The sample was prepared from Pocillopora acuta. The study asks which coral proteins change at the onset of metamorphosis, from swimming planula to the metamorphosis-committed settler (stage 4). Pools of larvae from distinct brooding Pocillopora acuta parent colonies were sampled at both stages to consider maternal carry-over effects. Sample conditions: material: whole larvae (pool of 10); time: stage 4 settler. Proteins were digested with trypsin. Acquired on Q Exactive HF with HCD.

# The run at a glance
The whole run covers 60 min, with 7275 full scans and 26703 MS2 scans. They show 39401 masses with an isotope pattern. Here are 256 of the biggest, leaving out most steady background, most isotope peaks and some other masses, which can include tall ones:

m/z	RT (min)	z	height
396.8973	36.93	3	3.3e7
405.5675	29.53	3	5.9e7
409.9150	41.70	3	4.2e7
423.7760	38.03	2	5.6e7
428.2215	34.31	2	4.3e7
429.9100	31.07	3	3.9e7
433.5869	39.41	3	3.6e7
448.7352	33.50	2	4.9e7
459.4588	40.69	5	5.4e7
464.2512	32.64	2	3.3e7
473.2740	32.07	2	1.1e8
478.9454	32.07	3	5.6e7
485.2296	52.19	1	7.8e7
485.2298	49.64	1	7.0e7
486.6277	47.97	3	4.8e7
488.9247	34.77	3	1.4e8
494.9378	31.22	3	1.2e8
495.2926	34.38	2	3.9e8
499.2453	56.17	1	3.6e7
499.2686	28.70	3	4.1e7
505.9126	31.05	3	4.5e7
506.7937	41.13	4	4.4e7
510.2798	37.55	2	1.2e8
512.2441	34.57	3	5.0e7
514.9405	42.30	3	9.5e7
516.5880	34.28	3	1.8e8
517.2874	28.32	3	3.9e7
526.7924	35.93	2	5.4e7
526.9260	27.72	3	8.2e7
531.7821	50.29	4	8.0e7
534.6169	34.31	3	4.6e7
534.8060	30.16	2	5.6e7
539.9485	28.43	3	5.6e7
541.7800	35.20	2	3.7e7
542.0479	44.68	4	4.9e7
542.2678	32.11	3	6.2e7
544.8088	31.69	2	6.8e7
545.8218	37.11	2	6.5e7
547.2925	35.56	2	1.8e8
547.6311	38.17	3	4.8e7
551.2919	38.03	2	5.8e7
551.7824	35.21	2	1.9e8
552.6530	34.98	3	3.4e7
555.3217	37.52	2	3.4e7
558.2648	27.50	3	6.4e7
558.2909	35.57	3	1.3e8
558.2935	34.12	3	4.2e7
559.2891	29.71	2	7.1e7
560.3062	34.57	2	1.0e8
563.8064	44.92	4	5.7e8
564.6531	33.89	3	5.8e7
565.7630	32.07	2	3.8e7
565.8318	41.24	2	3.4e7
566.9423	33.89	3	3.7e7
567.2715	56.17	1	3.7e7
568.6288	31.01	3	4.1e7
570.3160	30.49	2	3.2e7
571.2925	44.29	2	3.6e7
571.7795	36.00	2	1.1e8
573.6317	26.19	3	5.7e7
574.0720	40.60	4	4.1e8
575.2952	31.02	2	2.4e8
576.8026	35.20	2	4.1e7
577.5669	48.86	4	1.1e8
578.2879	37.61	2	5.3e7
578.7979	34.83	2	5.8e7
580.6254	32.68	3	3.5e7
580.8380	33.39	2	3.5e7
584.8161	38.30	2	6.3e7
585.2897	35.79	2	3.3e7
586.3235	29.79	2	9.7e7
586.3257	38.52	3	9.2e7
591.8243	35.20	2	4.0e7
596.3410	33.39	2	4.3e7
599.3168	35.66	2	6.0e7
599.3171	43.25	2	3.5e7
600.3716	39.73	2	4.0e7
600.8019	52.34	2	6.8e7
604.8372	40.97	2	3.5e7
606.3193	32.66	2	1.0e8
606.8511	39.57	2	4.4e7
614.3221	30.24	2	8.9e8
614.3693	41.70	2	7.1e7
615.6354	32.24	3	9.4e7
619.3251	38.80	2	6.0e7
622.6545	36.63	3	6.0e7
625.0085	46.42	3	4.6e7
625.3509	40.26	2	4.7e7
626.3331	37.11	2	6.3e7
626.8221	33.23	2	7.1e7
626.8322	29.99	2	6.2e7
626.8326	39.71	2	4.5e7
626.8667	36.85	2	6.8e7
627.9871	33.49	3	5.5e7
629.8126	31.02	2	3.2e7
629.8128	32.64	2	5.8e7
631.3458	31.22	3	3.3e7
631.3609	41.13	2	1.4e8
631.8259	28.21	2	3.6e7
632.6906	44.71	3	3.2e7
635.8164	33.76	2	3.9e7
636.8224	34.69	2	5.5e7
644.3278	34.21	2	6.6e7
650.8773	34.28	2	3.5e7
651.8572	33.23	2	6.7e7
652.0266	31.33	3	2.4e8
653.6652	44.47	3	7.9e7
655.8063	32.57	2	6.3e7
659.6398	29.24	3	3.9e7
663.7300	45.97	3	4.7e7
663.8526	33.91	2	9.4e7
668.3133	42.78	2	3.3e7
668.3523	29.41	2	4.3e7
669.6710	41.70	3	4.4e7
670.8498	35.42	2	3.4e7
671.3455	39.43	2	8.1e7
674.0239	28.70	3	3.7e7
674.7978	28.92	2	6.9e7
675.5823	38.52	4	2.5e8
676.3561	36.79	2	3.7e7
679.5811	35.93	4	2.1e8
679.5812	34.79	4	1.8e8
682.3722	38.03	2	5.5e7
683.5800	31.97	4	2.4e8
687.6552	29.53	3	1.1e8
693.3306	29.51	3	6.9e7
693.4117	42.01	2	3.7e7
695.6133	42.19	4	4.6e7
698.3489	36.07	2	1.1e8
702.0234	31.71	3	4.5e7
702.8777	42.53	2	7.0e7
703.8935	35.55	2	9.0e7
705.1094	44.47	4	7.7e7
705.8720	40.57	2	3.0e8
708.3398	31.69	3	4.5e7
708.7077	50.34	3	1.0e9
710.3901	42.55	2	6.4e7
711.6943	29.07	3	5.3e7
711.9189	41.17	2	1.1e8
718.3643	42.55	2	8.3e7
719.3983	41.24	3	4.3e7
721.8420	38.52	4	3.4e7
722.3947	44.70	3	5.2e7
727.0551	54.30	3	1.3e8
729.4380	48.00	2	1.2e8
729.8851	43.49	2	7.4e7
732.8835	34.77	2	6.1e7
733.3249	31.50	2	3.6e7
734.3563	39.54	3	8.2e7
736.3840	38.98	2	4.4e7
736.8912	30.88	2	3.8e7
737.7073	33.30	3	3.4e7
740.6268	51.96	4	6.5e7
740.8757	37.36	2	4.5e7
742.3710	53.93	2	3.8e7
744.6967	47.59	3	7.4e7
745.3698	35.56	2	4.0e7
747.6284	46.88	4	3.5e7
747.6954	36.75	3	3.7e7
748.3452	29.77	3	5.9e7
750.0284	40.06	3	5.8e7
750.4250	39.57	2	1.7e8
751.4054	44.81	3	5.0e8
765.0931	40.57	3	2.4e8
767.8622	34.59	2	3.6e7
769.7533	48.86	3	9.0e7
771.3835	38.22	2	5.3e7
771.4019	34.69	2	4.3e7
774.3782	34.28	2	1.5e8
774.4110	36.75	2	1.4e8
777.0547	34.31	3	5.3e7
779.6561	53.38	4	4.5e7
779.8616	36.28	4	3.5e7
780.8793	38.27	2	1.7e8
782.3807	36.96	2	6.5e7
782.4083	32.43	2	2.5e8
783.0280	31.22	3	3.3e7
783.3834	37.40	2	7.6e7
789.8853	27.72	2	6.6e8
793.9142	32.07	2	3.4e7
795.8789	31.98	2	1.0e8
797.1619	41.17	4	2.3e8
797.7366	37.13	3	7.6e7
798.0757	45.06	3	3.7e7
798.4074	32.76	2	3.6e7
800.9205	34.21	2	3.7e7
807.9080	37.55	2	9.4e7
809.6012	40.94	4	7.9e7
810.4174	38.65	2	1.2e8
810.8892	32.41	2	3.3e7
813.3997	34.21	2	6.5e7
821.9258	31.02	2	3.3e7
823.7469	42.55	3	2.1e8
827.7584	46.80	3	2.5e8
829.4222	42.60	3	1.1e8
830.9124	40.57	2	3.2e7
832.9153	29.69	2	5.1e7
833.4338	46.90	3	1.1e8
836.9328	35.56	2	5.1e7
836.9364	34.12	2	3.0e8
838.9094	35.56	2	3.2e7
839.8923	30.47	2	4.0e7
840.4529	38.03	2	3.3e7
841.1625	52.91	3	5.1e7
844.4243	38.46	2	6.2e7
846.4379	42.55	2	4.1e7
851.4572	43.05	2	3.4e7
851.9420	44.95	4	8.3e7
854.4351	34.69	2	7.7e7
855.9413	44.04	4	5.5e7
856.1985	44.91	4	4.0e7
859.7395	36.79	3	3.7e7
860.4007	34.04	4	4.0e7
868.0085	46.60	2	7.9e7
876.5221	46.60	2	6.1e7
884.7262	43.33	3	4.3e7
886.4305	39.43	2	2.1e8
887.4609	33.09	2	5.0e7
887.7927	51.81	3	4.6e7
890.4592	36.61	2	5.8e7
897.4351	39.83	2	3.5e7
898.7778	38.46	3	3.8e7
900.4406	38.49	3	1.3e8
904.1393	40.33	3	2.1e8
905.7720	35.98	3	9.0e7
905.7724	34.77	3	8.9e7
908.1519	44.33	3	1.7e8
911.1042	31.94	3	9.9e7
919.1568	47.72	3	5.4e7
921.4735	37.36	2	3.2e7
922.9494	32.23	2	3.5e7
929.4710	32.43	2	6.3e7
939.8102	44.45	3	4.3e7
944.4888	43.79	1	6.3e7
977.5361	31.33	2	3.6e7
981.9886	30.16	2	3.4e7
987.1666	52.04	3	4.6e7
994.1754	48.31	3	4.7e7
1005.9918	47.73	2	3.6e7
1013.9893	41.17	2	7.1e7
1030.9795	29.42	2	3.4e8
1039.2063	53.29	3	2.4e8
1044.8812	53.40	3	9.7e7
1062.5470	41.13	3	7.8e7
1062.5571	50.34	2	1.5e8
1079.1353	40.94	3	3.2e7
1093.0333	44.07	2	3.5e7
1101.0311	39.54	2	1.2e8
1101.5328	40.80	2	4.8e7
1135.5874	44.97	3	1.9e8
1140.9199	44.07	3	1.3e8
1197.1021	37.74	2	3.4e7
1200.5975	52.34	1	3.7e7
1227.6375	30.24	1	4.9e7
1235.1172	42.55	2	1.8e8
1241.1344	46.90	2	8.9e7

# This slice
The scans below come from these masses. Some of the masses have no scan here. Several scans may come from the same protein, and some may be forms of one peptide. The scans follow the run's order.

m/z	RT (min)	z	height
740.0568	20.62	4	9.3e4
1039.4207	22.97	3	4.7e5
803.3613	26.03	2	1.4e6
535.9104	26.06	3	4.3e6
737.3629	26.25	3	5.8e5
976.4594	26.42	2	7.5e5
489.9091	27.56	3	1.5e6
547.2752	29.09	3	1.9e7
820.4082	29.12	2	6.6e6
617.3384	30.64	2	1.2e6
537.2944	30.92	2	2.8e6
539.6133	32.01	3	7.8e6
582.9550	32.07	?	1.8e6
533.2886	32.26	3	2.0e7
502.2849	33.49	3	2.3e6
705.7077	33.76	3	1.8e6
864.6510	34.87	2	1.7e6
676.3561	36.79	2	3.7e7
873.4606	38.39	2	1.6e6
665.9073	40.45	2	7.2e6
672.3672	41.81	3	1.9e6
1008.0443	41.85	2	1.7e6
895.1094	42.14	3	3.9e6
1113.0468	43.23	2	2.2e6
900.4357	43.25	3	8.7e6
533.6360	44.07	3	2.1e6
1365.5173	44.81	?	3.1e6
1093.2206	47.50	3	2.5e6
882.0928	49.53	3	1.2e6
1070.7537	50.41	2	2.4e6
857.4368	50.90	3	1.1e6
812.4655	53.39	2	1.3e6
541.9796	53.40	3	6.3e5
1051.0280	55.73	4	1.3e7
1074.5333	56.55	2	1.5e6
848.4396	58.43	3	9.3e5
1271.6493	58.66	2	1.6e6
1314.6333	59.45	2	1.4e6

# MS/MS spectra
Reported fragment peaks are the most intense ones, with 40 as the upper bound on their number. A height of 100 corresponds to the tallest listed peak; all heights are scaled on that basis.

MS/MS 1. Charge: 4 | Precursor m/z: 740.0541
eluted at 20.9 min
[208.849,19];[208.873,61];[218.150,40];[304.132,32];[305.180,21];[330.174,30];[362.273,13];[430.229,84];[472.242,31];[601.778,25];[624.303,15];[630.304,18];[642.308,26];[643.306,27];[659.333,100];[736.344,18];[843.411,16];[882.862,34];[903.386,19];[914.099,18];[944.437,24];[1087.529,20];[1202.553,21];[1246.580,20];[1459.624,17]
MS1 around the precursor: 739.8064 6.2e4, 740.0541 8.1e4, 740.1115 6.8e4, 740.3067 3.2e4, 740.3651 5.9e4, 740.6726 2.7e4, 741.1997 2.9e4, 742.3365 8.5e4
Best candidate: MC(+57.02)VNLHC(+57.02)EKPDGYC(+57.02)SSNDEPAADGTK via the M+2 peak - speculative; MC(+57.02)VNLHC(+57.02)EKPDGYC(+57.02)SSN(+0.98)DEPAADGTK via the M+1 peak - speculative; MC(+57.02)VN(+0.98)LHC(+57.02)EKPDGYC(+57.02)SSNDEPAADGTK via the M+1 peak - speculative
Ions assigned, assuming the first: 659.333: y7 | 882.862: b14^2 | 330.174: y7^2 | 643.306: y7-17 isotope | 642.308: y7-17 | 305.180: y3

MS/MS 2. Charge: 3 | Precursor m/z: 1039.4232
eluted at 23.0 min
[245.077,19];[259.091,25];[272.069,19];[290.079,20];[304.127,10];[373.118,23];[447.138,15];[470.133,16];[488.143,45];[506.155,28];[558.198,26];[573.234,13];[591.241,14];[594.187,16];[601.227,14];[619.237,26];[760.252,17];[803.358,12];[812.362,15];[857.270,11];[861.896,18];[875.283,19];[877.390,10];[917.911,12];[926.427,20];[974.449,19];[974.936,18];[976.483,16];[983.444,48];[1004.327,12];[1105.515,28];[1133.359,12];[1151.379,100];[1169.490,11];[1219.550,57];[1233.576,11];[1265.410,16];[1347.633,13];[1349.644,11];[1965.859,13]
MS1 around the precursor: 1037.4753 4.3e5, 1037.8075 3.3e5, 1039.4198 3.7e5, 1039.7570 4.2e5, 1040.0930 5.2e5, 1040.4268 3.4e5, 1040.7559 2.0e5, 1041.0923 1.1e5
Best candidate: EC(+57.02)TDIKPPTHVAC(+57.02)NVENPC(+57.02)DGQSDDEE - good
Ions assigned: 1151.379: y10 | 983.444: b17^2 | 488.143: b4-18 | 506.155: b4 | 558.198: internal PC(+57.02)DGQ | 619.237: b5 | 259.091: y2-18 | 373.118: b3-18 | 926.427: b16^2 | 290.079: b2 | 974.449: b17-18^2 | 272.069: b2-18 | 245.077: internal DE | 974.936: b17-17^2 | 861.896: b15^2 | 1265.410: y11 | 594.187: y5 | 812.362: b14^2 | 591.241: a5 | 601.227: b5-18 | 1965.859: b17 | 803.358: b14-18^2 | 917.911: b16-17^2 | 1133.359: y10-18 | 1349.644: b12 | 1169.490: b20^2

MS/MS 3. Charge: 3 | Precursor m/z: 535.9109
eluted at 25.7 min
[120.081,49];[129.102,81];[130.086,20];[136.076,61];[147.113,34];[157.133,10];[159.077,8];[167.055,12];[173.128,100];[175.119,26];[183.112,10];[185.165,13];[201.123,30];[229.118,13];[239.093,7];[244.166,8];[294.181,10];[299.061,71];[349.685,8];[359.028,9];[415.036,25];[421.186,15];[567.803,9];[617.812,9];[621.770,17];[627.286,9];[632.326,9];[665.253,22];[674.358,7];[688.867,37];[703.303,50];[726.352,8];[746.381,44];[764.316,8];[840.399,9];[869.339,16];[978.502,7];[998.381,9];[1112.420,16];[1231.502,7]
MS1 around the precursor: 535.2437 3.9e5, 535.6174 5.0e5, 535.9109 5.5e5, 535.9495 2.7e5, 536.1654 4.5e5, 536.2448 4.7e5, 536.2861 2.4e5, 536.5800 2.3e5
Best candidate: SIYGDRFDDENFK - good
Ions assigned: 173.128: a2 | 129.102: y1-18 | 136.076: imm. Y | 703.303: y11^2 | 120.081: imm. F | 147.113: y1 | 201.123: b2 | 130.086: y1-17 | 621.770: y10^2 | 183.112: b2-18 | 294.181: y2
Likely co-fragmented peptide: FLHDNVNVEDMDR/3 at m/z 535.24, with 175.119: y1 | 421.186: y3 | 627.286: b5 | 665.253: y5 | 726.352: b6 | 840.399: b7

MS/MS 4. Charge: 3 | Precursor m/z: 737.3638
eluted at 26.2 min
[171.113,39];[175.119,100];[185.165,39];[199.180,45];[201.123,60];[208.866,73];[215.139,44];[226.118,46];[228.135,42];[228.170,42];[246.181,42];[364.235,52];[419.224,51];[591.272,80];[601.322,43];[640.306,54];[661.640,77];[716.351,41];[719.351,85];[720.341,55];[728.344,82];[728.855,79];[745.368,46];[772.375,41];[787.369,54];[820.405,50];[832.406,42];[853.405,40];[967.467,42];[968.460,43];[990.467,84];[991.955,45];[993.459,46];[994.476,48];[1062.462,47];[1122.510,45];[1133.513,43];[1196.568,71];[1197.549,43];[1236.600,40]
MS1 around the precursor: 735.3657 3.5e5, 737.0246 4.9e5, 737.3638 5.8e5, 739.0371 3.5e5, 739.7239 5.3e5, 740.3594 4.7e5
Best candidate: IIHNFM(+15.99)IQGGDFTKGDGTGGK via the M+1 peak - good
Ions assigned: 719.351: y15^2 | 591.272: y7 | 661.640: y19^3 | 1196.568: y13 | 364.235: b3 | 419.224: y5 | 820.405: y9 | 994.476: b19-18^2 | 199.180: a2 | 991.955: y19^2 | 1122.510: y12-17 | 772.375: b6

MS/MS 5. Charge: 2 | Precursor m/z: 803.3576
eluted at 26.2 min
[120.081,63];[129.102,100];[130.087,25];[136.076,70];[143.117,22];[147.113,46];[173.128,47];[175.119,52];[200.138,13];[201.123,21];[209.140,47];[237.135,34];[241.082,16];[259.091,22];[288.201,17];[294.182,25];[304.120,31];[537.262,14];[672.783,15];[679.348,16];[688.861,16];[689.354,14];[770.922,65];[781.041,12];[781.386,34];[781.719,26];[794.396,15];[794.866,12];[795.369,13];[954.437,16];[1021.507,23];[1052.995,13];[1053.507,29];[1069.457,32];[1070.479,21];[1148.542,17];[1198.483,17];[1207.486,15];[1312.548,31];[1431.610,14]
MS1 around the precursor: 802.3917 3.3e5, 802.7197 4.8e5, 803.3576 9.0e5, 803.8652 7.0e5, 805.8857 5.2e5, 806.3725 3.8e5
The same neutral mass as scan 3, at another charge and at about the same time. The peaks in common include scan 3's b2, y1 and y2.
Best candidate: SIYGDRFDDENFK - good
Ions assigned: 129.102: y1-18 | 136.076: imm. Y | 120.081: imm. F | 173.128: a2 | 147.113: y1 | 1069.457: b9 | 1312.548: b11 | 130.087: y1-17 | 294.182: y2 | 201.123: b2 | 1070.479: y8 | 1198.483: b10 | 954.437: b8 | 537.262: y4

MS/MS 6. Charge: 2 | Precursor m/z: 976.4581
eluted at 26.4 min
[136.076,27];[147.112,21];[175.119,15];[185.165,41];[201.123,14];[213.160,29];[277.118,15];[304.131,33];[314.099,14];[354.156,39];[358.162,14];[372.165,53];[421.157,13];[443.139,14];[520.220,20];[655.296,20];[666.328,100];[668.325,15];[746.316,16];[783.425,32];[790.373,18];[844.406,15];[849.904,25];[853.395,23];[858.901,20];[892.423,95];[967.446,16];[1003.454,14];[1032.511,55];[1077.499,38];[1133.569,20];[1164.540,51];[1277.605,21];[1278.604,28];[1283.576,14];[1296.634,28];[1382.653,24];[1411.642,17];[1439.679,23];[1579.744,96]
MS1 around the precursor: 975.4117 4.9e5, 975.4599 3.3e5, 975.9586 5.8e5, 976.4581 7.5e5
Best candidate: VIEDSELSGQPEPC(+57.02)YVK via the M+2 peak - good
Ions assigned: 666.328: y5 | 892.423: y7 | 1164.540: y10 | 185.165: a2 | 1077.499: y9 | 213.160: b2 | 1278.604: y11 isotope | 136.076: imm. Y | 147.112: y1 | 1277.605: y11 | 520.220: internal PC(+57.02)YV | 655.296: b6-18 | 746.316: internal PEPC(+57.02)YV | 1003.454: y8-17 | 358.162: internal IED

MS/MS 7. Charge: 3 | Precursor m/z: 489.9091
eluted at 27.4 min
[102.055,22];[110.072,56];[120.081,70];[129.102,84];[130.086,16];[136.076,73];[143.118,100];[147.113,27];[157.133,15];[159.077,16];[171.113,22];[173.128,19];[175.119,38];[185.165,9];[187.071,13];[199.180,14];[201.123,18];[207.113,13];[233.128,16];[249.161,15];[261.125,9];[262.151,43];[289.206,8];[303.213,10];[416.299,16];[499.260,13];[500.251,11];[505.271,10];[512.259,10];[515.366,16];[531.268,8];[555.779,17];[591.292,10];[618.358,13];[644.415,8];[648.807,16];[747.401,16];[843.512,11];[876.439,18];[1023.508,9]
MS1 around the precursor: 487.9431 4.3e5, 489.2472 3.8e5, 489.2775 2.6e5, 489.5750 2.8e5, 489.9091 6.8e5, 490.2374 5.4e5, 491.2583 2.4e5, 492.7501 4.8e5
Best candidate: GIDASFEELKDSR via the M+1 peak - firm
Ions assigned: 143.118: a2 | 120.081: imm. F | 262.151: y2 | 175.119: y1 | 102.055: imm. E | 171.113: b2 | 876.439: y7 | 555.779: y9^2 | 648.807: y11^2 | 747.401: y6 | 159.077: internal AS | 618.358: y5 | 187.071: internal DA | 512.259: y8^2 | 505.271: y4 | 591.292: y10^2 | 1023.508: y8

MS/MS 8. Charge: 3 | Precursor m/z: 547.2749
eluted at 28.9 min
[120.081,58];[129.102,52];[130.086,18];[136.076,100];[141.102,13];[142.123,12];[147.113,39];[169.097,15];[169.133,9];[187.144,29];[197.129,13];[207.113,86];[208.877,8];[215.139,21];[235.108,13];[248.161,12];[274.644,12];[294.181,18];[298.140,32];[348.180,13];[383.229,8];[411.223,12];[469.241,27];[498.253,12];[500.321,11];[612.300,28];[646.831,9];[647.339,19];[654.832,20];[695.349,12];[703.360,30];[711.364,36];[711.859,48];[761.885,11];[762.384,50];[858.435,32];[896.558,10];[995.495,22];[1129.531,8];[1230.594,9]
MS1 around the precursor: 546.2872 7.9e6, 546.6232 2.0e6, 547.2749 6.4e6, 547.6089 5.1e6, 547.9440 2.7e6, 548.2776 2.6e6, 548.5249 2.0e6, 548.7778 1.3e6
Best candidate: AYPAEIHFVSYNTK - firm
Ions assigned: 136.076: imm. Y | 207.113: a2 | 120.081: imm. F | 129.102: y1-18 | 147.113: y1 | 711.364: y6 | 298.140: y5-17^2 | 858.435: y7 | 703.360: y12^2 | 612.300: y5 | 469.241: y12^3 | 995.495: y8 | 654.832: y11^2 | 130.086: y1-17 | 169.097: internal PA | 141.102: internal PA-28 | 235.108: b2 | 695.349: internal PAEIHF | 498.253: y8^2 | 411.223: internal PAEI | 248.161: y2

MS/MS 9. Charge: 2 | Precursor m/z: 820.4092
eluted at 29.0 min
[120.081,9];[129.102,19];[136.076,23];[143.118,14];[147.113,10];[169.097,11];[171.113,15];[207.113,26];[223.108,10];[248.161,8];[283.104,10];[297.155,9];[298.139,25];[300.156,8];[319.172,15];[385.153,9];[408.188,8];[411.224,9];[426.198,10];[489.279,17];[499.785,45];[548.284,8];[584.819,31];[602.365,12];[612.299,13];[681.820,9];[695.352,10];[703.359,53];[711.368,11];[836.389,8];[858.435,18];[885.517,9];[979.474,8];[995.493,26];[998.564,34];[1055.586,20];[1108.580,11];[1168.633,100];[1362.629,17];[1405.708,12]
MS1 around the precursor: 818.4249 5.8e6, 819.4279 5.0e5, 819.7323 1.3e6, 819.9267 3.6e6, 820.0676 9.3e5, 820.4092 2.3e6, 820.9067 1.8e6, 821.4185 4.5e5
The same neutral mass as scan 8, in a different charge state and at about the same time. Recurring here: that scan's y1, y2, y5, y6, y7, y8 and y12^2.
Best candidate: AYPAEIHFVSYNTK - firm
Ions assigned: 703.359: y12^2 | 995.493: y8 | 207.113: a2 | 298.139: internal PAE | 136.076: imm. Y | 129.102: y1-18 | 858.435: y7 | 612.299: y5 | 1405.708: y12 | 711.368: y6 | 1108.580: y9 | 695.352: internal PAEIHF | 147.113: y1 | 411.224: internal PAEI | 120.081: imm. F | 548.284: internal PAEIH | 248.161: y2

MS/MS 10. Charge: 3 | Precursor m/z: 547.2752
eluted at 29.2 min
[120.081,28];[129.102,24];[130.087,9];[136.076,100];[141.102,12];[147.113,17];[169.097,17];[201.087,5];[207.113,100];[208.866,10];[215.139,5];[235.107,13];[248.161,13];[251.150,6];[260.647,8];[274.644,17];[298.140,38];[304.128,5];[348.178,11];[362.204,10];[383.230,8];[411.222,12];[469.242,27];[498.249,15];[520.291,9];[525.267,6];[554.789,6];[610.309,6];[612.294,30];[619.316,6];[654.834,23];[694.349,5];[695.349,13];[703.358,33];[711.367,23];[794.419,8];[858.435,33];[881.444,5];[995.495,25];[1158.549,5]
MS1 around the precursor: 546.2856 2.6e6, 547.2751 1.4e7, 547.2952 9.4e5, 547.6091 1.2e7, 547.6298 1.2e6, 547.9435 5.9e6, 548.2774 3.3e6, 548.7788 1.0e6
The same neutral mass as scan 9, in a different charge state and at about the same time. The peaks in common include that scan's y1, y2, y5, y6, y7, y8 and y12^2.
Best candidate: AYPAEIHFVSYNTK - firm
Ions assigned: 136.076: imm. Y | 207.113: a2 | 298.140: y5-17^2 | 703.358: y12^2 | 858.435: y7 | 612.294: y5 | 120.081: imm. F | 469.242: y12^3 | 995.495: y8 | 129.102: y1-18 | 711.367: y6 | 654.834: y11^2 | 147.113: y1 | 169.097: internal PA | 498.249: y8^2 | 248.161: y2 | 695.349: internal PAEIHF | 235.107: b2 | 411.222: internal PAEI | 141.102: internal PA-28 | 362.204: y3 | 130.087: y1-17 | 610.309: y10-18^2 | 554.789: y9^2 | 619.316: y10^2 | 251.150: internal IH | 525.267: y4 | 694.349: y6-17 | 201.087: internal AE

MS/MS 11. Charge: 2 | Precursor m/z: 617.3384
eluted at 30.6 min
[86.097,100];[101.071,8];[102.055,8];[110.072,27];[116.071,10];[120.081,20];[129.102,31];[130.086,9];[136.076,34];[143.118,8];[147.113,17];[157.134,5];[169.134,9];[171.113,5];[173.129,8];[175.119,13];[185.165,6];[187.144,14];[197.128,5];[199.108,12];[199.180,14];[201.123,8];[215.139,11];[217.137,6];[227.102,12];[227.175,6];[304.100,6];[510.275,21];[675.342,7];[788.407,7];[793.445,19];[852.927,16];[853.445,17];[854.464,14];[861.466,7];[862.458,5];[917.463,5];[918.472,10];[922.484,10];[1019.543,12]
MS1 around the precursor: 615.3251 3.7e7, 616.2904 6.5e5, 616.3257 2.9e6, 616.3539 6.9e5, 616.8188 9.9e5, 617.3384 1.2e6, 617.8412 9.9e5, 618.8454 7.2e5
Best candidate: LTPEYLEQIK - good
Ions assigned: 86.097: imm. L/I | 136.076: imm. Y | 129.102: y1-18 | 510.275: y8^2 | 793.445: y6 | 147.113: y1 | 187.144: a2 | 199.108: internal TP | 227.102: internal PE | 1019.543: y8 | 215.139: b2 | 922.484: y7 | 130.086: y1-17 | 102.055: imm. E | 101.071: imm. Q | 171.113: internal TP-28 | 197.128: b2-18

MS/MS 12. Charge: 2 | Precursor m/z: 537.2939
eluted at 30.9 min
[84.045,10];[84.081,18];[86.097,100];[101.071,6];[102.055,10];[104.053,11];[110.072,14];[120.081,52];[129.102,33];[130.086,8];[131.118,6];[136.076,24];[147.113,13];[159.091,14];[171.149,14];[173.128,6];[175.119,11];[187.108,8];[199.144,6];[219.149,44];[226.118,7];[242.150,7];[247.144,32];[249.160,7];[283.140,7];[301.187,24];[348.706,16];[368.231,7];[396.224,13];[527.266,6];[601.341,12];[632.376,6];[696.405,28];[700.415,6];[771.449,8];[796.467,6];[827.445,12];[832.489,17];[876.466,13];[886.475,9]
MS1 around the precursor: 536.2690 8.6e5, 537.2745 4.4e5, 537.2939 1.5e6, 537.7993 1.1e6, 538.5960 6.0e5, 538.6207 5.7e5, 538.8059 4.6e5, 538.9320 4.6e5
Best candidate: FVMPQGLPGK - good
Ions assigned: 86.097: imm. L/I | 120.081: imm. F | 219.149: a2 | 129.102: y1-18 | 247.144: b2 | 696.405: y7 | 301.187: y3 | 84.081: imm. K-17 | 348.706: y7^2 | 396.224: internal PQGL | 147.113: y1 | 827.445: y8 | 104.053: imm. M | 84.045: imm. Q-17 | 187.108: y2-17 | 130.086: y1-17 | 226.118: internal PQ | 283.140: internal PQG | 101.071: imm. Q

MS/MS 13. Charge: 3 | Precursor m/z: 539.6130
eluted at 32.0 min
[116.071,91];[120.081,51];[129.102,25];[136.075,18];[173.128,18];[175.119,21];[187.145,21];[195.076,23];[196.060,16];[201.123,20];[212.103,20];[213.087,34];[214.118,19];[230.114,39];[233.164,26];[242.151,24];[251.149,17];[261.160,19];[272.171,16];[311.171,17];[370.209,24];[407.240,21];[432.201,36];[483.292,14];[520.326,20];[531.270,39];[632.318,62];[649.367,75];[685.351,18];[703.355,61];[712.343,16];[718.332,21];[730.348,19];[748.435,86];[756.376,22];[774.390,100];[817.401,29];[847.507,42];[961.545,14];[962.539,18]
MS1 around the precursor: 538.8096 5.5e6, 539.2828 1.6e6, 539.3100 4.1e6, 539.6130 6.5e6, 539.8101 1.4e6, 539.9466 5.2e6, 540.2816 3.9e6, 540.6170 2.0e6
Best candidate: NVPLQPGEAVYTGSGK - tentative; DLNSTAQALRAEEAK - speculative
Ions assigned, assuming the first: 649.367: b6 | 432.201: y5-17 | 129.102: y1-18 | 214.118: b2 | 136.075: imm. Y | 311.171: b3
Likely co-fragmented peptide: HIGVIEVVNP/2 at m/z 538.81, with 116.071: y1 | 230.114: y2 | 251.149: b2 | 407.240: b4 | 520.326: b5 | 748.435: b7 | 847.507: b8 | 961.545: b9

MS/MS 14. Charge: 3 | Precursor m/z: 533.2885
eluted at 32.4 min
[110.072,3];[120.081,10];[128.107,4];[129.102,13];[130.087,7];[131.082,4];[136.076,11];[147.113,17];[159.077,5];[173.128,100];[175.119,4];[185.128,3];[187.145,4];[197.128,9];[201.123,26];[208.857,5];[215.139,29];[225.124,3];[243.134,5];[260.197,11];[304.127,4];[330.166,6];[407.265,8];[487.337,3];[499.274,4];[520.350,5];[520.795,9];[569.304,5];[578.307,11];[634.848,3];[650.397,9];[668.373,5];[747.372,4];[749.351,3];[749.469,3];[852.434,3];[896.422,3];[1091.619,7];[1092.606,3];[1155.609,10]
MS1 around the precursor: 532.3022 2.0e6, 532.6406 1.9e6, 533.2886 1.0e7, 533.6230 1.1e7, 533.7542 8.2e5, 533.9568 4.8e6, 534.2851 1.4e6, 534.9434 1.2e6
Best candidate: unidentified

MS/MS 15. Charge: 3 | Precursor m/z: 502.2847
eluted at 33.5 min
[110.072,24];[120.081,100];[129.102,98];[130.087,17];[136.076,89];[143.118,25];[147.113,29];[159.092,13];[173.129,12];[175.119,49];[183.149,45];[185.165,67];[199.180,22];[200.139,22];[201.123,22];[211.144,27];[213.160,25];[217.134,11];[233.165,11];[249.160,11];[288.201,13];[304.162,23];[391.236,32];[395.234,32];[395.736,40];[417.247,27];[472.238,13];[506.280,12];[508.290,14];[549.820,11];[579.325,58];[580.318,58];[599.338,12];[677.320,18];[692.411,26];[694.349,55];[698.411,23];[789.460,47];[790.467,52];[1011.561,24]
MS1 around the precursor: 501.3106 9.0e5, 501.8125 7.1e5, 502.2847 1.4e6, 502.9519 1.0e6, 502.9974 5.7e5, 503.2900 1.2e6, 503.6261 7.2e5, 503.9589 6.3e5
Best candidate: ILKEDVLNYIER - firm
Ions assigned: 136.076: imm. Y | 580.318: y4 | 694.349: y5 | 175.119: y1 | 417.247: y3 | 304.162: y2 | 698.411: b6 | 199.180: a2 | 677.320: y5-17 | 472.238: internal KEDV | 599.338: b5

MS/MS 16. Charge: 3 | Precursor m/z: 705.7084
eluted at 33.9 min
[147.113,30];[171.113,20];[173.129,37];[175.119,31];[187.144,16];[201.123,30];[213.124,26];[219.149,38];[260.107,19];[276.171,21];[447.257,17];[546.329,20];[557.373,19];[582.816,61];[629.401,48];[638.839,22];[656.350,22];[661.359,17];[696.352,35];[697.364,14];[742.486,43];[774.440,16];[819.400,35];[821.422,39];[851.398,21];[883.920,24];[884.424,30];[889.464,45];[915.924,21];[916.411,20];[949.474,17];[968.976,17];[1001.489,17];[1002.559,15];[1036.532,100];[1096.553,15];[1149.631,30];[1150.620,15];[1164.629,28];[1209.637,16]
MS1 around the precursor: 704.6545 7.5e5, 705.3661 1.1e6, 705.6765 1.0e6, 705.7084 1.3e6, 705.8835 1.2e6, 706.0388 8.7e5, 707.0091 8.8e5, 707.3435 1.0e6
Best candidate: NKGNVQDQGC(+57.02)GTILGLAQLK via the M+1 peak - tentative
Ions assigned: 629.401: y6 | 742.486: y7 | 819.400: b16-18^2 | 147.113: y1 | 884.424: b8

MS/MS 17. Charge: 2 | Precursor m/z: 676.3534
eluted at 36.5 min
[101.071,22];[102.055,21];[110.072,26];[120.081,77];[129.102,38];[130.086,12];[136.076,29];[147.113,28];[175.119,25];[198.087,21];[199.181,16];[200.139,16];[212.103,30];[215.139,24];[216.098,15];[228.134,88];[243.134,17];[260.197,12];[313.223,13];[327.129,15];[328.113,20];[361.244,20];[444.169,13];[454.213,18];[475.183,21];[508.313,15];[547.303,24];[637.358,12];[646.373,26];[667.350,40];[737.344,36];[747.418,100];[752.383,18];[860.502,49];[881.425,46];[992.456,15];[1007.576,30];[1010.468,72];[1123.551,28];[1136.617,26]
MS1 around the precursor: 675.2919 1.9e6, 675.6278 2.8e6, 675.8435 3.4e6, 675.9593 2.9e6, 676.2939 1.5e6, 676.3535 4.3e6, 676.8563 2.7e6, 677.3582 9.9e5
Best candidate: not identified

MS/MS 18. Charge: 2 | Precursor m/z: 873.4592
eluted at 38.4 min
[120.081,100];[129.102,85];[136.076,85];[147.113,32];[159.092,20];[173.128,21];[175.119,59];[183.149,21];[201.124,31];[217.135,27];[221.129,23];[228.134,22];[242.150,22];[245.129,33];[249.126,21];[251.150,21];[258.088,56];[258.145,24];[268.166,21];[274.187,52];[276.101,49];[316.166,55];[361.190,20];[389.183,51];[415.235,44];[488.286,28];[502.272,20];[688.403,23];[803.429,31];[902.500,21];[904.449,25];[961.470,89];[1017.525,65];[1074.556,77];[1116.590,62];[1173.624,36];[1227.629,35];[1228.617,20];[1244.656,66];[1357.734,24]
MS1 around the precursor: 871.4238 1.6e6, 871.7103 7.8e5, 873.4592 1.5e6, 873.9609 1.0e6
Best candidate: GSMLLQVDVDTVNGGLK - firm
Ions assigned: 129.102: y1-18 | 1244.656: y12 | 1017.525: y10 | 1116.590: y11 | 258.088: b3-18 | 389.183: b4 | 276.101: b3 | 1227.629: y12-17 | 147.113: y1 | 803.429: y8 | 488.286: y5 | 1357.734: y13 | 688.403: y7 | 228.134: internal GGL | 902.500: y9 | 502.272: b5 | 361.190: a4

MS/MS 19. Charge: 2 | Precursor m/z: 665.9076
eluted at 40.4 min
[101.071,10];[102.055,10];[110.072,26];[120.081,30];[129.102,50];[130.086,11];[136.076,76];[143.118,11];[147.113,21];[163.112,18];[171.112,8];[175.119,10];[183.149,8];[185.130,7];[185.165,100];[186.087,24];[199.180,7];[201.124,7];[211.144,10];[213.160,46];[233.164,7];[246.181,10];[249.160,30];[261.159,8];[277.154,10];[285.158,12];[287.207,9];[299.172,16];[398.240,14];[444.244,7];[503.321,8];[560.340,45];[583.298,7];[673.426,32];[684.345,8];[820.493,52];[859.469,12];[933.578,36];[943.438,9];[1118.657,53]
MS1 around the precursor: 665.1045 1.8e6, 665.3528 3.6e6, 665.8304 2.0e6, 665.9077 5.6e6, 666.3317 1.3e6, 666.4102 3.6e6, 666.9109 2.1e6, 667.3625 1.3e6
Best candidate: LVGQLFIGGSIVK - firm
Ions assigned: 185.165: a2 | 1118.657: y11 | 820.493: y8 | 129.102: y1-18 | 213.160: b2 | 560.340: y6 | 933.578: y9 | 673.426: y7 | 120.081: imm. F | 186.087: internal GQ | 147.113: y1 | 299.172: internal GQL | 398.240: b4 | 285.158: internal VGQ | 130.086: y1-17 | 143.118: internal IG-28 | 246.181: y2 | 101.071: imm. Q | 503.321: y5 | 171.112: internal IG | 261.159: internal LF | 201.124: internal SI | 233.164: internal LF-28

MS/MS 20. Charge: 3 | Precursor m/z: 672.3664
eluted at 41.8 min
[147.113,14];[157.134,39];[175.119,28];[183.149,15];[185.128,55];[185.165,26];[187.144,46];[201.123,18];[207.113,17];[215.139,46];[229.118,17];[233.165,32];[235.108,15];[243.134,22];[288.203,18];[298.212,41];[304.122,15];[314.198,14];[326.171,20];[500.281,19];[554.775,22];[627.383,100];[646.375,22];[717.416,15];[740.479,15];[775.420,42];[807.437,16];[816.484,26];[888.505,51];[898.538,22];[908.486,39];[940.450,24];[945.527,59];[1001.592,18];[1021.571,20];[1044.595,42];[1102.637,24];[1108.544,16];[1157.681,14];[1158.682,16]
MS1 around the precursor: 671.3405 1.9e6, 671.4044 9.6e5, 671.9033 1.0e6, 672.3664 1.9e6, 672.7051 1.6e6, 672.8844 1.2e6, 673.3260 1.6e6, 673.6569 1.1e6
Best candidate: TIQQTIDLGM(+15.99)GTIPLEIR - good
Ions assigned: 627.383: y5 | 215.139: b2 | 187.144: a2 | 175.119: y1 | 898.538: y8 | 326.171: b3-17 | 288.203: y2 | 314.198: y5^2

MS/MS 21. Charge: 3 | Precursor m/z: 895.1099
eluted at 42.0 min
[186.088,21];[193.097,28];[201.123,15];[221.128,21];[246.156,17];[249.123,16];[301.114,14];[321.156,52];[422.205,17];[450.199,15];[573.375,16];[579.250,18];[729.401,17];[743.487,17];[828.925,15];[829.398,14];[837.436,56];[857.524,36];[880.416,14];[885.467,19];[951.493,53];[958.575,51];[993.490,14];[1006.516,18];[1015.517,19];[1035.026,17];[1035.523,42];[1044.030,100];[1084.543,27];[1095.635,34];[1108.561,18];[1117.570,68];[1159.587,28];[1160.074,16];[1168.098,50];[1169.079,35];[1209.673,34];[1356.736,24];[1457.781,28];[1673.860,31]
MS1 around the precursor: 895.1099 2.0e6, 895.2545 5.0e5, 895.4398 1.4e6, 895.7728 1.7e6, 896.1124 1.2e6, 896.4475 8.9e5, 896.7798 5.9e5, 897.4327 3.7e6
Best candidate: GAGYTFGQDISETFNHTNGLTLIAR - firm
Ions assigned: 1044.030: y19^2 | 1117.570: y20^2 | 837.436: y15^2 | 951.493: y17^2 | 958.575: y9 | 1168.098: y21^2 | 1035.523: y19-17^2 | 857.524: y8 | 1209.673: y11 | 1095.635: y10 | 1673.860: y15 | 1159.587: y21-17^2 | 1457.781: y13 | 1356.736: y12 | 221.128: internal TF-28 | 186.088: b3 | 885.467: y16-17^2 | 1015.517: y18^2 | 579.250: b6-18 | 1108.561: y20-18^2 | 1006.516: y18-18^2 | 1035.026: y19-18^2 | 743.487: y7 | 422.205: a5 | 729.401: y13^2 | 246.156: y2 | 573.375: y5 | 249.123: internal TF | 201.123: internal IS | 450.199: b5 | 828.925: y15-17^2 | 301.114: internal GQD

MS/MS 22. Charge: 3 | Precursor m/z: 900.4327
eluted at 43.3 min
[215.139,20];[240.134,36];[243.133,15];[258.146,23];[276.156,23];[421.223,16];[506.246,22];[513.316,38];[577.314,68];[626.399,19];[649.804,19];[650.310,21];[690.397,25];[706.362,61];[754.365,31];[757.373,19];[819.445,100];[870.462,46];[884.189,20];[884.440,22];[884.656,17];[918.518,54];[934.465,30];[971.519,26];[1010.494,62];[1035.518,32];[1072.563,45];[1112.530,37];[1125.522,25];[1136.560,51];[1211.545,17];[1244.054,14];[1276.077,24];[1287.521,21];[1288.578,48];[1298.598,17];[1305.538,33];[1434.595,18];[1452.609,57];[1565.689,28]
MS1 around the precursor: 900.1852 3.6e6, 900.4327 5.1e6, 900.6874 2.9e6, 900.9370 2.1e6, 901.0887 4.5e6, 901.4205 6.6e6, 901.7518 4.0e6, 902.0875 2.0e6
Best candidate: HVQFQGGPFNWIYDPYYAQGSPK - good
Ions assigned: 1010.494: y9 | 706.362: b12^2 | 1288.578: y11 | 1112.530: b10 | 754.365: b7 | 1125.522: y10 | 650.310: b11^2 isotope | 649.804: b11^2 | 1298.598: b11
Likely co-fragmented peptide: EAFELFDHDGSGFITTDEIGVVM(+15.99)R/3 at m/z 901.09, with 421.223: y3 | 577.314: y5 | 690.397: y6 | 819.445: y7 | 934.465: y8 | 1035.518: y9 | 1136.560: y10 | 1305.538: b12 | 1452.609: b13 | 1565.689: b14

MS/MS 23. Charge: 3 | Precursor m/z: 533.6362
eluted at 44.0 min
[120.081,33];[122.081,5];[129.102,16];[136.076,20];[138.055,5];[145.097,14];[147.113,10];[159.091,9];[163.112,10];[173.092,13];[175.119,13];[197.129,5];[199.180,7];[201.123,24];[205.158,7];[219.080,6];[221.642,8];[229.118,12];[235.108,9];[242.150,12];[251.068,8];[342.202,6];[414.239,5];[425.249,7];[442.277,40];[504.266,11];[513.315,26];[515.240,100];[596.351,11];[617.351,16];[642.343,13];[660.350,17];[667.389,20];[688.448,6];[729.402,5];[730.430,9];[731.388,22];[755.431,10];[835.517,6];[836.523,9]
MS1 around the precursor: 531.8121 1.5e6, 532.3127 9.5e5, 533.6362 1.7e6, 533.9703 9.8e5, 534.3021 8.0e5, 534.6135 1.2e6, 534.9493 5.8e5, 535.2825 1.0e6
Best candidate: TALQLDLLAM(+15.99)APGLR - firm
Ions assigned: 442.277: y4 | 513.315: y5 | 731.388: y7 | 667.389: y7-64 | 660.350: y6 | 145.097: a2 | 642.343: b6 | 173.092: b2 | 175.119: y1 | 596.351: y6-64 | 755.431: b7 | 221.642: y4^2 | 425.249: y4-17 | 342.202: internal LDL | 414.239: b4

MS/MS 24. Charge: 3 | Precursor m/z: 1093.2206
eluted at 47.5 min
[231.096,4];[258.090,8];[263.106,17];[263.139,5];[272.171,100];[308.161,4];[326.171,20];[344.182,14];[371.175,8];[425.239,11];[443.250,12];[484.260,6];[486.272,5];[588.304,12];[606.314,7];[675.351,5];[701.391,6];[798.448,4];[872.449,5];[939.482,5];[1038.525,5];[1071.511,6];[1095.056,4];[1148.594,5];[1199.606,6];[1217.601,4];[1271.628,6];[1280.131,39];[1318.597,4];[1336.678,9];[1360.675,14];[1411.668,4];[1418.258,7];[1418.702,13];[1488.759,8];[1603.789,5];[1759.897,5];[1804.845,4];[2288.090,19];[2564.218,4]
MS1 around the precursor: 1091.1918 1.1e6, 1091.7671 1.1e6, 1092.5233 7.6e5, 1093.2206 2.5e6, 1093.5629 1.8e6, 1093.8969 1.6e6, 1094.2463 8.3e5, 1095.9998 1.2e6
Best candidate: ETIVYLPC(+57.02)ILTNTGVDKPDYLATVDVDPR - good
Ions assigned: 272.171: y2 | 1280.131: y23^2 | 326.171: b3-18 | 344.182: b3 | 1360.675: y12 | 443.250: b4 | 588.304: b5-18 | 425.239: b4-18 | 1336.678: y24^2 | 1488.759: y13 | 258.090: internal PC(+57.02) | 371.175: internal LPC(+57.02) | 606.314: b5 | 1271.628: y23-17^2 | 484.260: y9-18^2 | 701.391: b6-18 | 1038.525: y19^2 | 1603.789: y14 | 1148.594: y10 | 263.139: internal VY | 1759.897: y16 | 872.449: y8 | 486.272: y4 | 798.448: b7-18 | 231.096: b2 | 1095.056: y20^2

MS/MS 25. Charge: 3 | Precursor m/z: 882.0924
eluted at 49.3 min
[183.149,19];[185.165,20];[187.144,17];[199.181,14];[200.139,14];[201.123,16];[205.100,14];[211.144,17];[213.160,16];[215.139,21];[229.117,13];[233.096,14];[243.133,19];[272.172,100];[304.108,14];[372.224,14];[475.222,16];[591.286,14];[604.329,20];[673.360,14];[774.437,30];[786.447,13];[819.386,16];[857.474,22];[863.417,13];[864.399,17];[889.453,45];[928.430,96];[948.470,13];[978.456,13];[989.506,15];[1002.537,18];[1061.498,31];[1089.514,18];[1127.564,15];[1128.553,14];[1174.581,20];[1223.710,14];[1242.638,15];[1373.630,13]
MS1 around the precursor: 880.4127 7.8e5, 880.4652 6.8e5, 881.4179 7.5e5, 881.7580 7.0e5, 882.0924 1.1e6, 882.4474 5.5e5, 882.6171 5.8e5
Best candidate: LVEDTYTLDEVTDM(+15.99)LDGLC(+57.02)AVVR via the M+1 peak - tentative
Ions assigned: 889.453: y8 | 774.437: y7 | 185.165: a2 | 604.329: y5 | 1002.537: y9 | 213.160: b2

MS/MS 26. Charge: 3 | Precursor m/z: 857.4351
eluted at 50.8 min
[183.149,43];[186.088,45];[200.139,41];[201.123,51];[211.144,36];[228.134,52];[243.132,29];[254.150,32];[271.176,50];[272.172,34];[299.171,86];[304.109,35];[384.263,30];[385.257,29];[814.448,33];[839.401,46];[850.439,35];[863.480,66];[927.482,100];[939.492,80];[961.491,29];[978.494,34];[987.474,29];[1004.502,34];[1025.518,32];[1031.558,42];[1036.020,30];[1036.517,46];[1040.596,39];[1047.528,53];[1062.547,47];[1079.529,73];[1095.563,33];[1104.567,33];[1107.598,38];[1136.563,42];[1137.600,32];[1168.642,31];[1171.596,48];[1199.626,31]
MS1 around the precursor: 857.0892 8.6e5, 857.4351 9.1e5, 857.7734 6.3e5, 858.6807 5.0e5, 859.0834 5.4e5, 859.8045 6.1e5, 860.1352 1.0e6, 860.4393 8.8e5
Best candidate: GGALLSSTSGPGYHIMIPFLTM(+15.99)FR via the M+1 peak - good
Ions assigned: 927.482: y7 | 299.171: b4 | 1079.529: y19^2 | 863.480: y7-64 | 1047.528: y19-64^2 | 271.176: a4 | 1171.596: y9 | 1036.517: y18^2 isotope | 186.088: b3 | 1107.598: y9-64 | 1036.020: y18^2

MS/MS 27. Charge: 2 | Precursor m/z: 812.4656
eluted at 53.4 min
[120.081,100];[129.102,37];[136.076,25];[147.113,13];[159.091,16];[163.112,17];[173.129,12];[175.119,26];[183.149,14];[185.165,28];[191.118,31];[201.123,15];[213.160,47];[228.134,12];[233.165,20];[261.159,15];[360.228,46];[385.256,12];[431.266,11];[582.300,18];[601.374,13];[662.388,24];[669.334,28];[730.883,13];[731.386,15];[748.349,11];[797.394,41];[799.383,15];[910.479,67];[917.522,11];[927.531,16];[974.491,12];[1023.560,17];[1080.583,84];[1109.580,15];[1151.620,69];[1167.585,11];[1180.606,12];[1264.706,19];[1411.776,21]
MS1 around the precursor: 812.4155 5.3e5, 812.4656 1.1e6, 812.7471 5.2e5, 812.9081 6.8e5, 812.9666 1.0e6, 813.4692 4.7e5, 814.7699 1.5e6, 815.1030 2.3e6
Best candidate: IVFLAGILQSPFYR - firm
Ions assigned: 120.081: imm. F | 1080.583: y9 | 1151.620: y10 | 910.479: y7 | 213.160: b2 | 360.228: b3 | 797.394: y6 | 185.165: a2 | 669.334: y5 | 175.119: y1 | 136.076: imm. Y | 1411.776: y12 | 233.165: internal FL-28 | 1264.706: y11 | 582.300: y4 | 1023.560: y8 | 261.159: internal FL | 601.374: b6 | 431.266: internal VFLA

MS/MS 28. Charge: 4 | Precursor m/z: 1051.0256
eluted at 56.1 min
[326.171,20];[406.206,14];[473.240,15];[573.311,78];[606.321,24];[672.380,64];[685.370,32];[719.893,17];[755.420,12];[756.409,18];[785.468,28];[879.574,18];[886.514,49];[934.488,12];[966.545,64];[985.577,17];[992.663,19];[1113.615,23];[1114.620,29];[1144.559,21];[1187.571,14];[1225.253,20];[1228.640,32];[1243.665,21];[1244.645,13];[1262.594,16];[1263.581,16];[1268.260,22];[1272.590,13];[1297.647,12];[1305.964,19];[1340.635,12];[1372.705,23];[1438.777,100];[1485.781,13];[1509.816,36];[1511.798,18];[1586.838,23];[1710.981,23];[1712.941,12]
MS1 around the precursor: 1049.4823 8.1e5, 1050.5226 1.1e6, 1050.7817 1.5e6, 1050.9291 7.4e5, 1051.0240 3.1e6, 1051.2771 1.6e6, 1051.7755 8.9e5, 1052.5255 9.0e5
Best candidate: no reliable match

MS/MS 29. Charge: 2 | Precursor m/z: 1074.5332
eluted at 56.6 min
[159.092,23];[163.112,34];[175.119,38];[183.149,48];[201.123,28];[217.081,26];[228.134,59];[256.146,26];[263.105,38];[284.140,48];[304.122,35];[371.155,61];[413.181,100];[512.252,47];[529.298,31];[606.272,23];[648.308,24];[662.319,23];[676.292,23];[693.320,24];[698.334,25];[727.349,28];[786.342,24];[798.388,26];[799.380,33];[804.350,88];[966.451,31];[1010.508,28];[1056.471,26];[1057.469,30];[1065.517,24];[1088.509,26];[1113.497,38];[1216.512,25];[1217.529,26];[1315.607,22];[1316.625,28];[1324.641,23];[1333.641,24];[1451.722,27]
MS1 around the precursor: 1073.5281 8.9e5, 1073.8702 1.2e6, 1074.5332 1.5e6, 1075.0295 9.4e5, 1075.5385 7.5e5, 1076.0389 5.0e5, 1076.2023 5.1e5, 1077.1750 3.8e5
Best candidate: GVDPNTIWSLVGELGDGSFGK - tentative
Ions assigned: 966.451: y10 | 1451.722: y14 | 1065.517: y11 | 159.092: imm. W

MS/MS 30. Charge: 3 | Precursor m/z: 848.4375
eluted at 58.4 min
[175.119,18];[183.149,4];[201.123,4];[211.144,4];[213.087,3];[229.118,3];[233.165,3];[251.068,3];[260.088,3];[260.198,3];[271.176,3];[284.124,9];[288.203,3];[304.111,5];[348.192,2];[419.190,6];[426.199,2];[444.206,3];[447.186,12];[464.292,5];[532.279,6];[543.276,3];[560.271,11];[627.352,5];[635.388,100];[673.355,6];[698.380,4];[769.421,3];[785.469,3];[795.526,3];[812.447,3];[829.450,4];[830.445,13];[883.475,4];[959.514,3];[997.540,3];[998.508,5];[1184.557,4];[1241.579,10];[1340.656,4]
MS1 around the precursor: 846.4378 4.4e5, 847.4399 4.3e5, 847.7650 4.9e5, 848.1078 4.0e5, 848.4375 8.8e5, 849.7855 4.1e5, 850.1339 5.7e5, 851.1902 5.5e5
Best candidate: SDGLAVLGVFIEVGGEDNAAYGFLK via the M+2 peak - firm
Ions assigned: 1241.579: y12 | 998.508: y9 | 627.352: y5 | 464.292: y4 | 1340.656: y13 | 1184.557: y11 | 883.475: y8 | 698.380: y6 | 769.421: y7 | 812.447: b9 | 444.206: b5 | 260.088: b3 | 260.198: y2 | 959.514: b10 | 543.276: b6 | 426.199: b5-18

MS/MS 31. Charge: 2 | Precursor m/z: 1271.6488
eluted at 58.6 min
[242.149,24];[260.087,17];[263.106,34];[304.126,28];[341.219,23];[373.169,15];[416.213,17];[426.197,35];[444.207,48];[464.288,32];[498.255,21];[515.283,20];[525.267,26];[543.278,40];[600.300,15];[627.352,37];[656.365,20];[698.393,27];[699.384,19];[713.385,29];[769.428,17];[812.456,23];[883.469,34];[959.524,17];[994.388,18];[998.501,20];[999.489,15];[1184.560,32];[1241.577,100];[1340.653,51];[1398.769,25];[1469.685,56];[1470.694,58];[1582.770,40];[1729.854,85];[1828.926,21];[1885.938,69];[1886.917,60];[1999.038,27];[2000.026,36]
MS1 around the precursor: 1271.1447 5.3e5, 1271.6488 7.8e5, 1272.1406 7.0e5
Best candidate: SDGLAVLGVFIEVGGEDNAAYGFLK via the M+1 peak - firm
Ions assigned: 1241.577: y12 | 1729.854: y16 | 1885.938: y18 | 1470.694: y14 isotope | 1469.685: y14 | 1340.653: y13 | 444.207: b5 | 543.278: b6 | 1582.770: y15 | 627.352: y5 | 2000.026: y19 isotope | 426.197: b5-18 | 883.469: y8 | 464.288: y4 | 1184.560: y11 | 713.385: b8 | 698.393: y6 | 1999.038: y19 | 525.267: b6-18 | 242.149: internal GLA | 341.219: internal GLAV | 812.456: b9 | 1828.926: y17 | 998.501: y9 | 515.283: a6 | 656.365: b7 | 416.213: a5 | 769.428: y7 | 959.524: b10 | 260.087: b3 | 373.169: b4

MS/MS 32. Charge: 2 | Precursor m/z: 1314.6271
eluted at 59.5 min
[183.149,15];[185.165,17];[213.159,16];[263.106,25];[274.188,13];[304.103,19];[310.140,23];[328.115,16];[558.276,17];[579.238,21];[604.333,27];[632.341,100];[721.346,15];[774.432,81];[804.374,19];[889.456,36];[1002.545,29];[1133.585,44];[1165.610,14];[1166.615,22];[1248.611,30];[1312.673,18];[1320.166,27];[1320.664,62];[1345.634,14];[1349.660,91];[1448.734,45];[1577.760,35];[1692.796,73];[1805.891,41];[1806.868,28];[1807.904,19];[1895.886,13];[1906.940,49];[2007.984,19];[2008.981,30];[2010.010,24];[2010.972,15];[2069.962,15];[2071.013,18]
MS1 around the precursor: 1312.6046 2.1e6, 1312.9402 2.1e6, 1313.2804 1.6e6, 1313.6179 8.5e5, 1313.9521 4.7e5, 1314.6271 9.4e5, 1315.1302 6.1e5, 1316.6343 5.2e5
Best candidate: LVEDTYTLDEVTDMLDGLC(+57.02)AVVR via the M+1 peak - firm
Ions assigned: 1349.660: y12 | 774.432: y7 | 1692.796: y15 | 1906.940: y17 | 1448.734: y13 | 1133.585: y10 | 1805.891: y16 | 889.456: y8 | 1577.760: y14 | 1248.611: y11 | 1002.545: y9 | 604.333: y5 | 804.374: b7-18 | 558.276: b5 | 185.165: a2 | 213.159: b2 | 2069.962: y18 | 721.346: b6 | 274.188: y2

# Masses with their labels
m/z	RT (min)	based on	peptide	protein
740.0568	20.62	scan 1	MC(+57.02)VNLHC(+57.02)EKPDGYC(+57.02)SSNDEPAADGTK via the M+2 peak (only a guess)	Peptidase M12B domain-containing protein (A0AAU9XD30), if the peptide is right
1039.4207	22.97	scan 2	EC(+57.02)TDIKPPTHVAC(+57.02)NVENPC(+57.02)DGQSDDEE	Peptidase M12B domain-containing protein (A0AAU9XD30)
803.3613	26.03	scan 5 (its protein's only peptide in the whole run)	SIYGDRFDDENFK	Peptidyl-prolyl cis-trans isomerase (A0AAU9VSF6) (rests on one peptide)
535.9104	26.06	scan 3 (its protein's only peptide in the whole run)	SIYGDRFDDENFK	Peptidyl-prolyl cis-trans isomerase (A0AAU9VSF6) (rests on one peptide)
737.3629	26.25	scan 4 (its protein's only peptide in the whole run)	IIHNFM(+15.99)IQGGDFTKGDGTGGK via the M+1 peak	Peptidyl-prolyl cis-trans isomerase (A0AAU9VSF6) (rests on one peptide)
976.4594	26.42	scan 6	VIEDSELSGQPEPC(+57.02)YVK via the M+2 peak	Methanethiol oxidase (A0A3M6TQP8)
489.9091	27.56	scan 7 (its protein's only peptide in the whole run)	GIDASFEELKDSR via the M+1 peak	Leucine zipper transcription factor-like protein 1 (A0A3M6U101) (rests on one peptide)
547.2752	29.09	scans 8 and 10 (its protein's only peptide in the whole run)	AYPAEIHFVSYNTK	Carbonic anhydrase (A0A3M6TJK9) (rests on one peptide)
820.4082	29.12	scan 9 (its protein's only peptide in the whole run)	AYPAEIHFVSYNTK	Carbonic anhydrase (A0A3M6TJK9) (rests on one peptide)
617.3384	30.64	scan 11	LTPEYLEQIK	Band 7 domain-containing protein (A0A3M6V270)
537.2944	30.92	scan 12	FVMPQGLPGK	Peptidase M12B domain-containing protein (A0AAU9XD30)
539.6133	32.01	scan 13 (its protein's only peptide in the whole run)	NVPLQPGEAVYTGSGK (only a guess)	RING-type E3 ubiquitin transferase (A0A3M6TRV7), if the peptide is right (rests on one peptide)
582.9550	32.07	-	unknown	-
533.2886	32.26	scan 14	unknown	-
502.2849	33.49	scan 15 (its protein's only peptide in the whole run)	ILKEDVLNYIER	Dihydrolipoamide acetyltransferase component of pyruvate dehydrogenase complex (A0A3M6U2U5) (rests on one peptide)
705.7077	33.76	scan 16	NKGNVQDQGC(+57.02)GTILGLAQLK via the M+1 peak (uncertain)	Peptidase M12B domain-containing protein (A0AAU9XD30), if the peptide is right
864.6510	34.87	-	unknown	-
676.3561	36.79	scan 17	unknown	-
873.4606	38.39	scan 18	GSMLLQVDVDTVNGGLK	Methanethiol oxidase (A0A3M6TQP8)
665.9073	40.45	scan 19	LVGQLFIGGSIVK	Methanethiol oxidase (A0A3M6TQP8)
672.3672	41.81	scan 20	TIQQTIDLGM(+15.99)GTIPLEIR	Methanethiol oxidase (A0A3M6TQP8)
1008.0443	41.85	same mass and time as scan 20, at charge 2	TIQQTIDLGM(+15.99)GTIPLEIR	Methanethiol oxidase (A0A3M6TQP8)
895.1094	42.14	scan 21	GAGYTFGQDISETFNHTNGLTLIAR	Serine/threonine-protein phosphatase (A0AAU9W7W6)
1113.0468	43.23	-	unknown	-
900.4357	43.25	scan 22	HVQFQGGPFNWIYDPYYAQGSPK	Peptidase M12B domain-containing protein (A0AAU9XD30)
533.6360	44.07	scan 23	TALQLDLLAM(+15.99)APGLR	Band 7 domain-containing protein (A0A3M6V270)
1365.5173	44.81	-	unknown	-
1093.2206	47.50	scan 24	ETIVYLPC(+57.02)ILTNTGVDKPDYLATVDVDPR	Methanethiol oxidase (A0A3M6TQP8)
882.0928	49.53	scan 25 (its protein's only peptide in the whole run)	LVEDTYTLDEVTDM(+15.99)LDGLC(+57.02)AVVR via the M+1 peak (uncertain)	Leucine zipper transcription factor-like protein 1 (A0A3M6U101), if the peptide is right (rests on one peptide)
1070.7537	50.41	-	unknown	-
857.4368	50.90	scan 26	GGALLSSTSGPGYHIMIPFLTM(+15.99)FR via the M+1 peak	Band 7 domain-containing protein (A0A3M6V270)
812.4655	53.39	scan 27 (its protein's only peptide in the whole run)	IVFLAGILQSPFYR	Peptidase M13 C-terminal domain-containing protein (A0A3M6TPG1) (rests on one peptide)
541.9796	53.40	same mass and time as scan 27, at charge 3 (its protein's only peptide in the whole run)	IVFLAGILQSPFYR	Peptidase M13 C-terminal domain-containing protein (A0A3M6TPG1) (rests on one peptide)
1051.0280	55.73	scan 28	unknown	-
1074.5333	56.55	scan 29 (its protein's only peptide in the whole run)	GVDPNTIWSLVGELGDGSFGK (uncertain)	Protein kinase domain-containing protein (A0A3M6U201), if the peptide is right (rests on one peptide)
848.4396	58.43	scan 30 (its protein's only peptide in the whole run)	SDGLAVLGVFIEVGGEDNAAYGFLK via the M+2 peak	Carbonic anhydrase (A0A3M6TJK9) (rests on one peptide)
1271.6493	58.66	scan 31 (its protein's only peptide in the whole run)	SDGLAVLGVFIEVGGEDNAAYGFLK via the M+1 peak	Carbonic anhydrase (A0A3M6TJK9) (rests on one peptide)
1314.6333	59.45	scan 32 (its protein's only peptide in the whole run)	LVEDTYTLDEVTDMLDGLC(+57.02)AVVR via the M+1 peak	Leucine zipper transcription factor-like protein 1 (A0A3M6U101) (rests on one peptide)

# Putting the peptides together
- Scans 2, 12 and 22: 3 peptides of Peptidase M12B domain-containing protein (PMEA_00020468, A0AAU9XD30, Pocillopora meandrina). These scans cover residues 471-480, 629-651 and 982-1008 of its 1008 residues. Scans 1 and 16 may belong here too.
- Scans 3, 4 and 5: 2 peptides of Peptidyl-prolyl cis-trans isomerase (PMEA_00011024, A0AAU9VSF6, Pocillopora meandrina). These scans cover residues 96-129 of its 216 residues.
- Scans 6, 18, 19, 20 and 24: 5 peptides of Methanethiol oxidase (pdam_00016939, A0A3M6TQP8, Pocillopora damicornis). These scans cover residues 32-60, 244-261, 352-364, 370-386 and 428-444 of its 487 residues.
- Scans 7 and 32: 2 peptides of Leucine zipper transcription factor-like protein 1 (pdam_00012661, A0A3M6U101, Pocillopora damicornis). These scans cover residues 30-65 of its 303 residues. Scan 25 may belong here too.
- Scans 8, 9, 10, 30 and 31: 2 peptides of Carbonic anhydrase (pdam_00008914, A0A3M6TJK9, Pocillopora damicornis). These scans cover residues 133-146 and 157-181 of its 318 residues.
- Scans 11, 23 and 26: 3 peptides of Band 7 domain-containing protein (pdam_00001060, A0A3M6V270, Pocillopora damicornis). These scans cover residues 36-59, 149-163 and 290-299 of its 347 residues.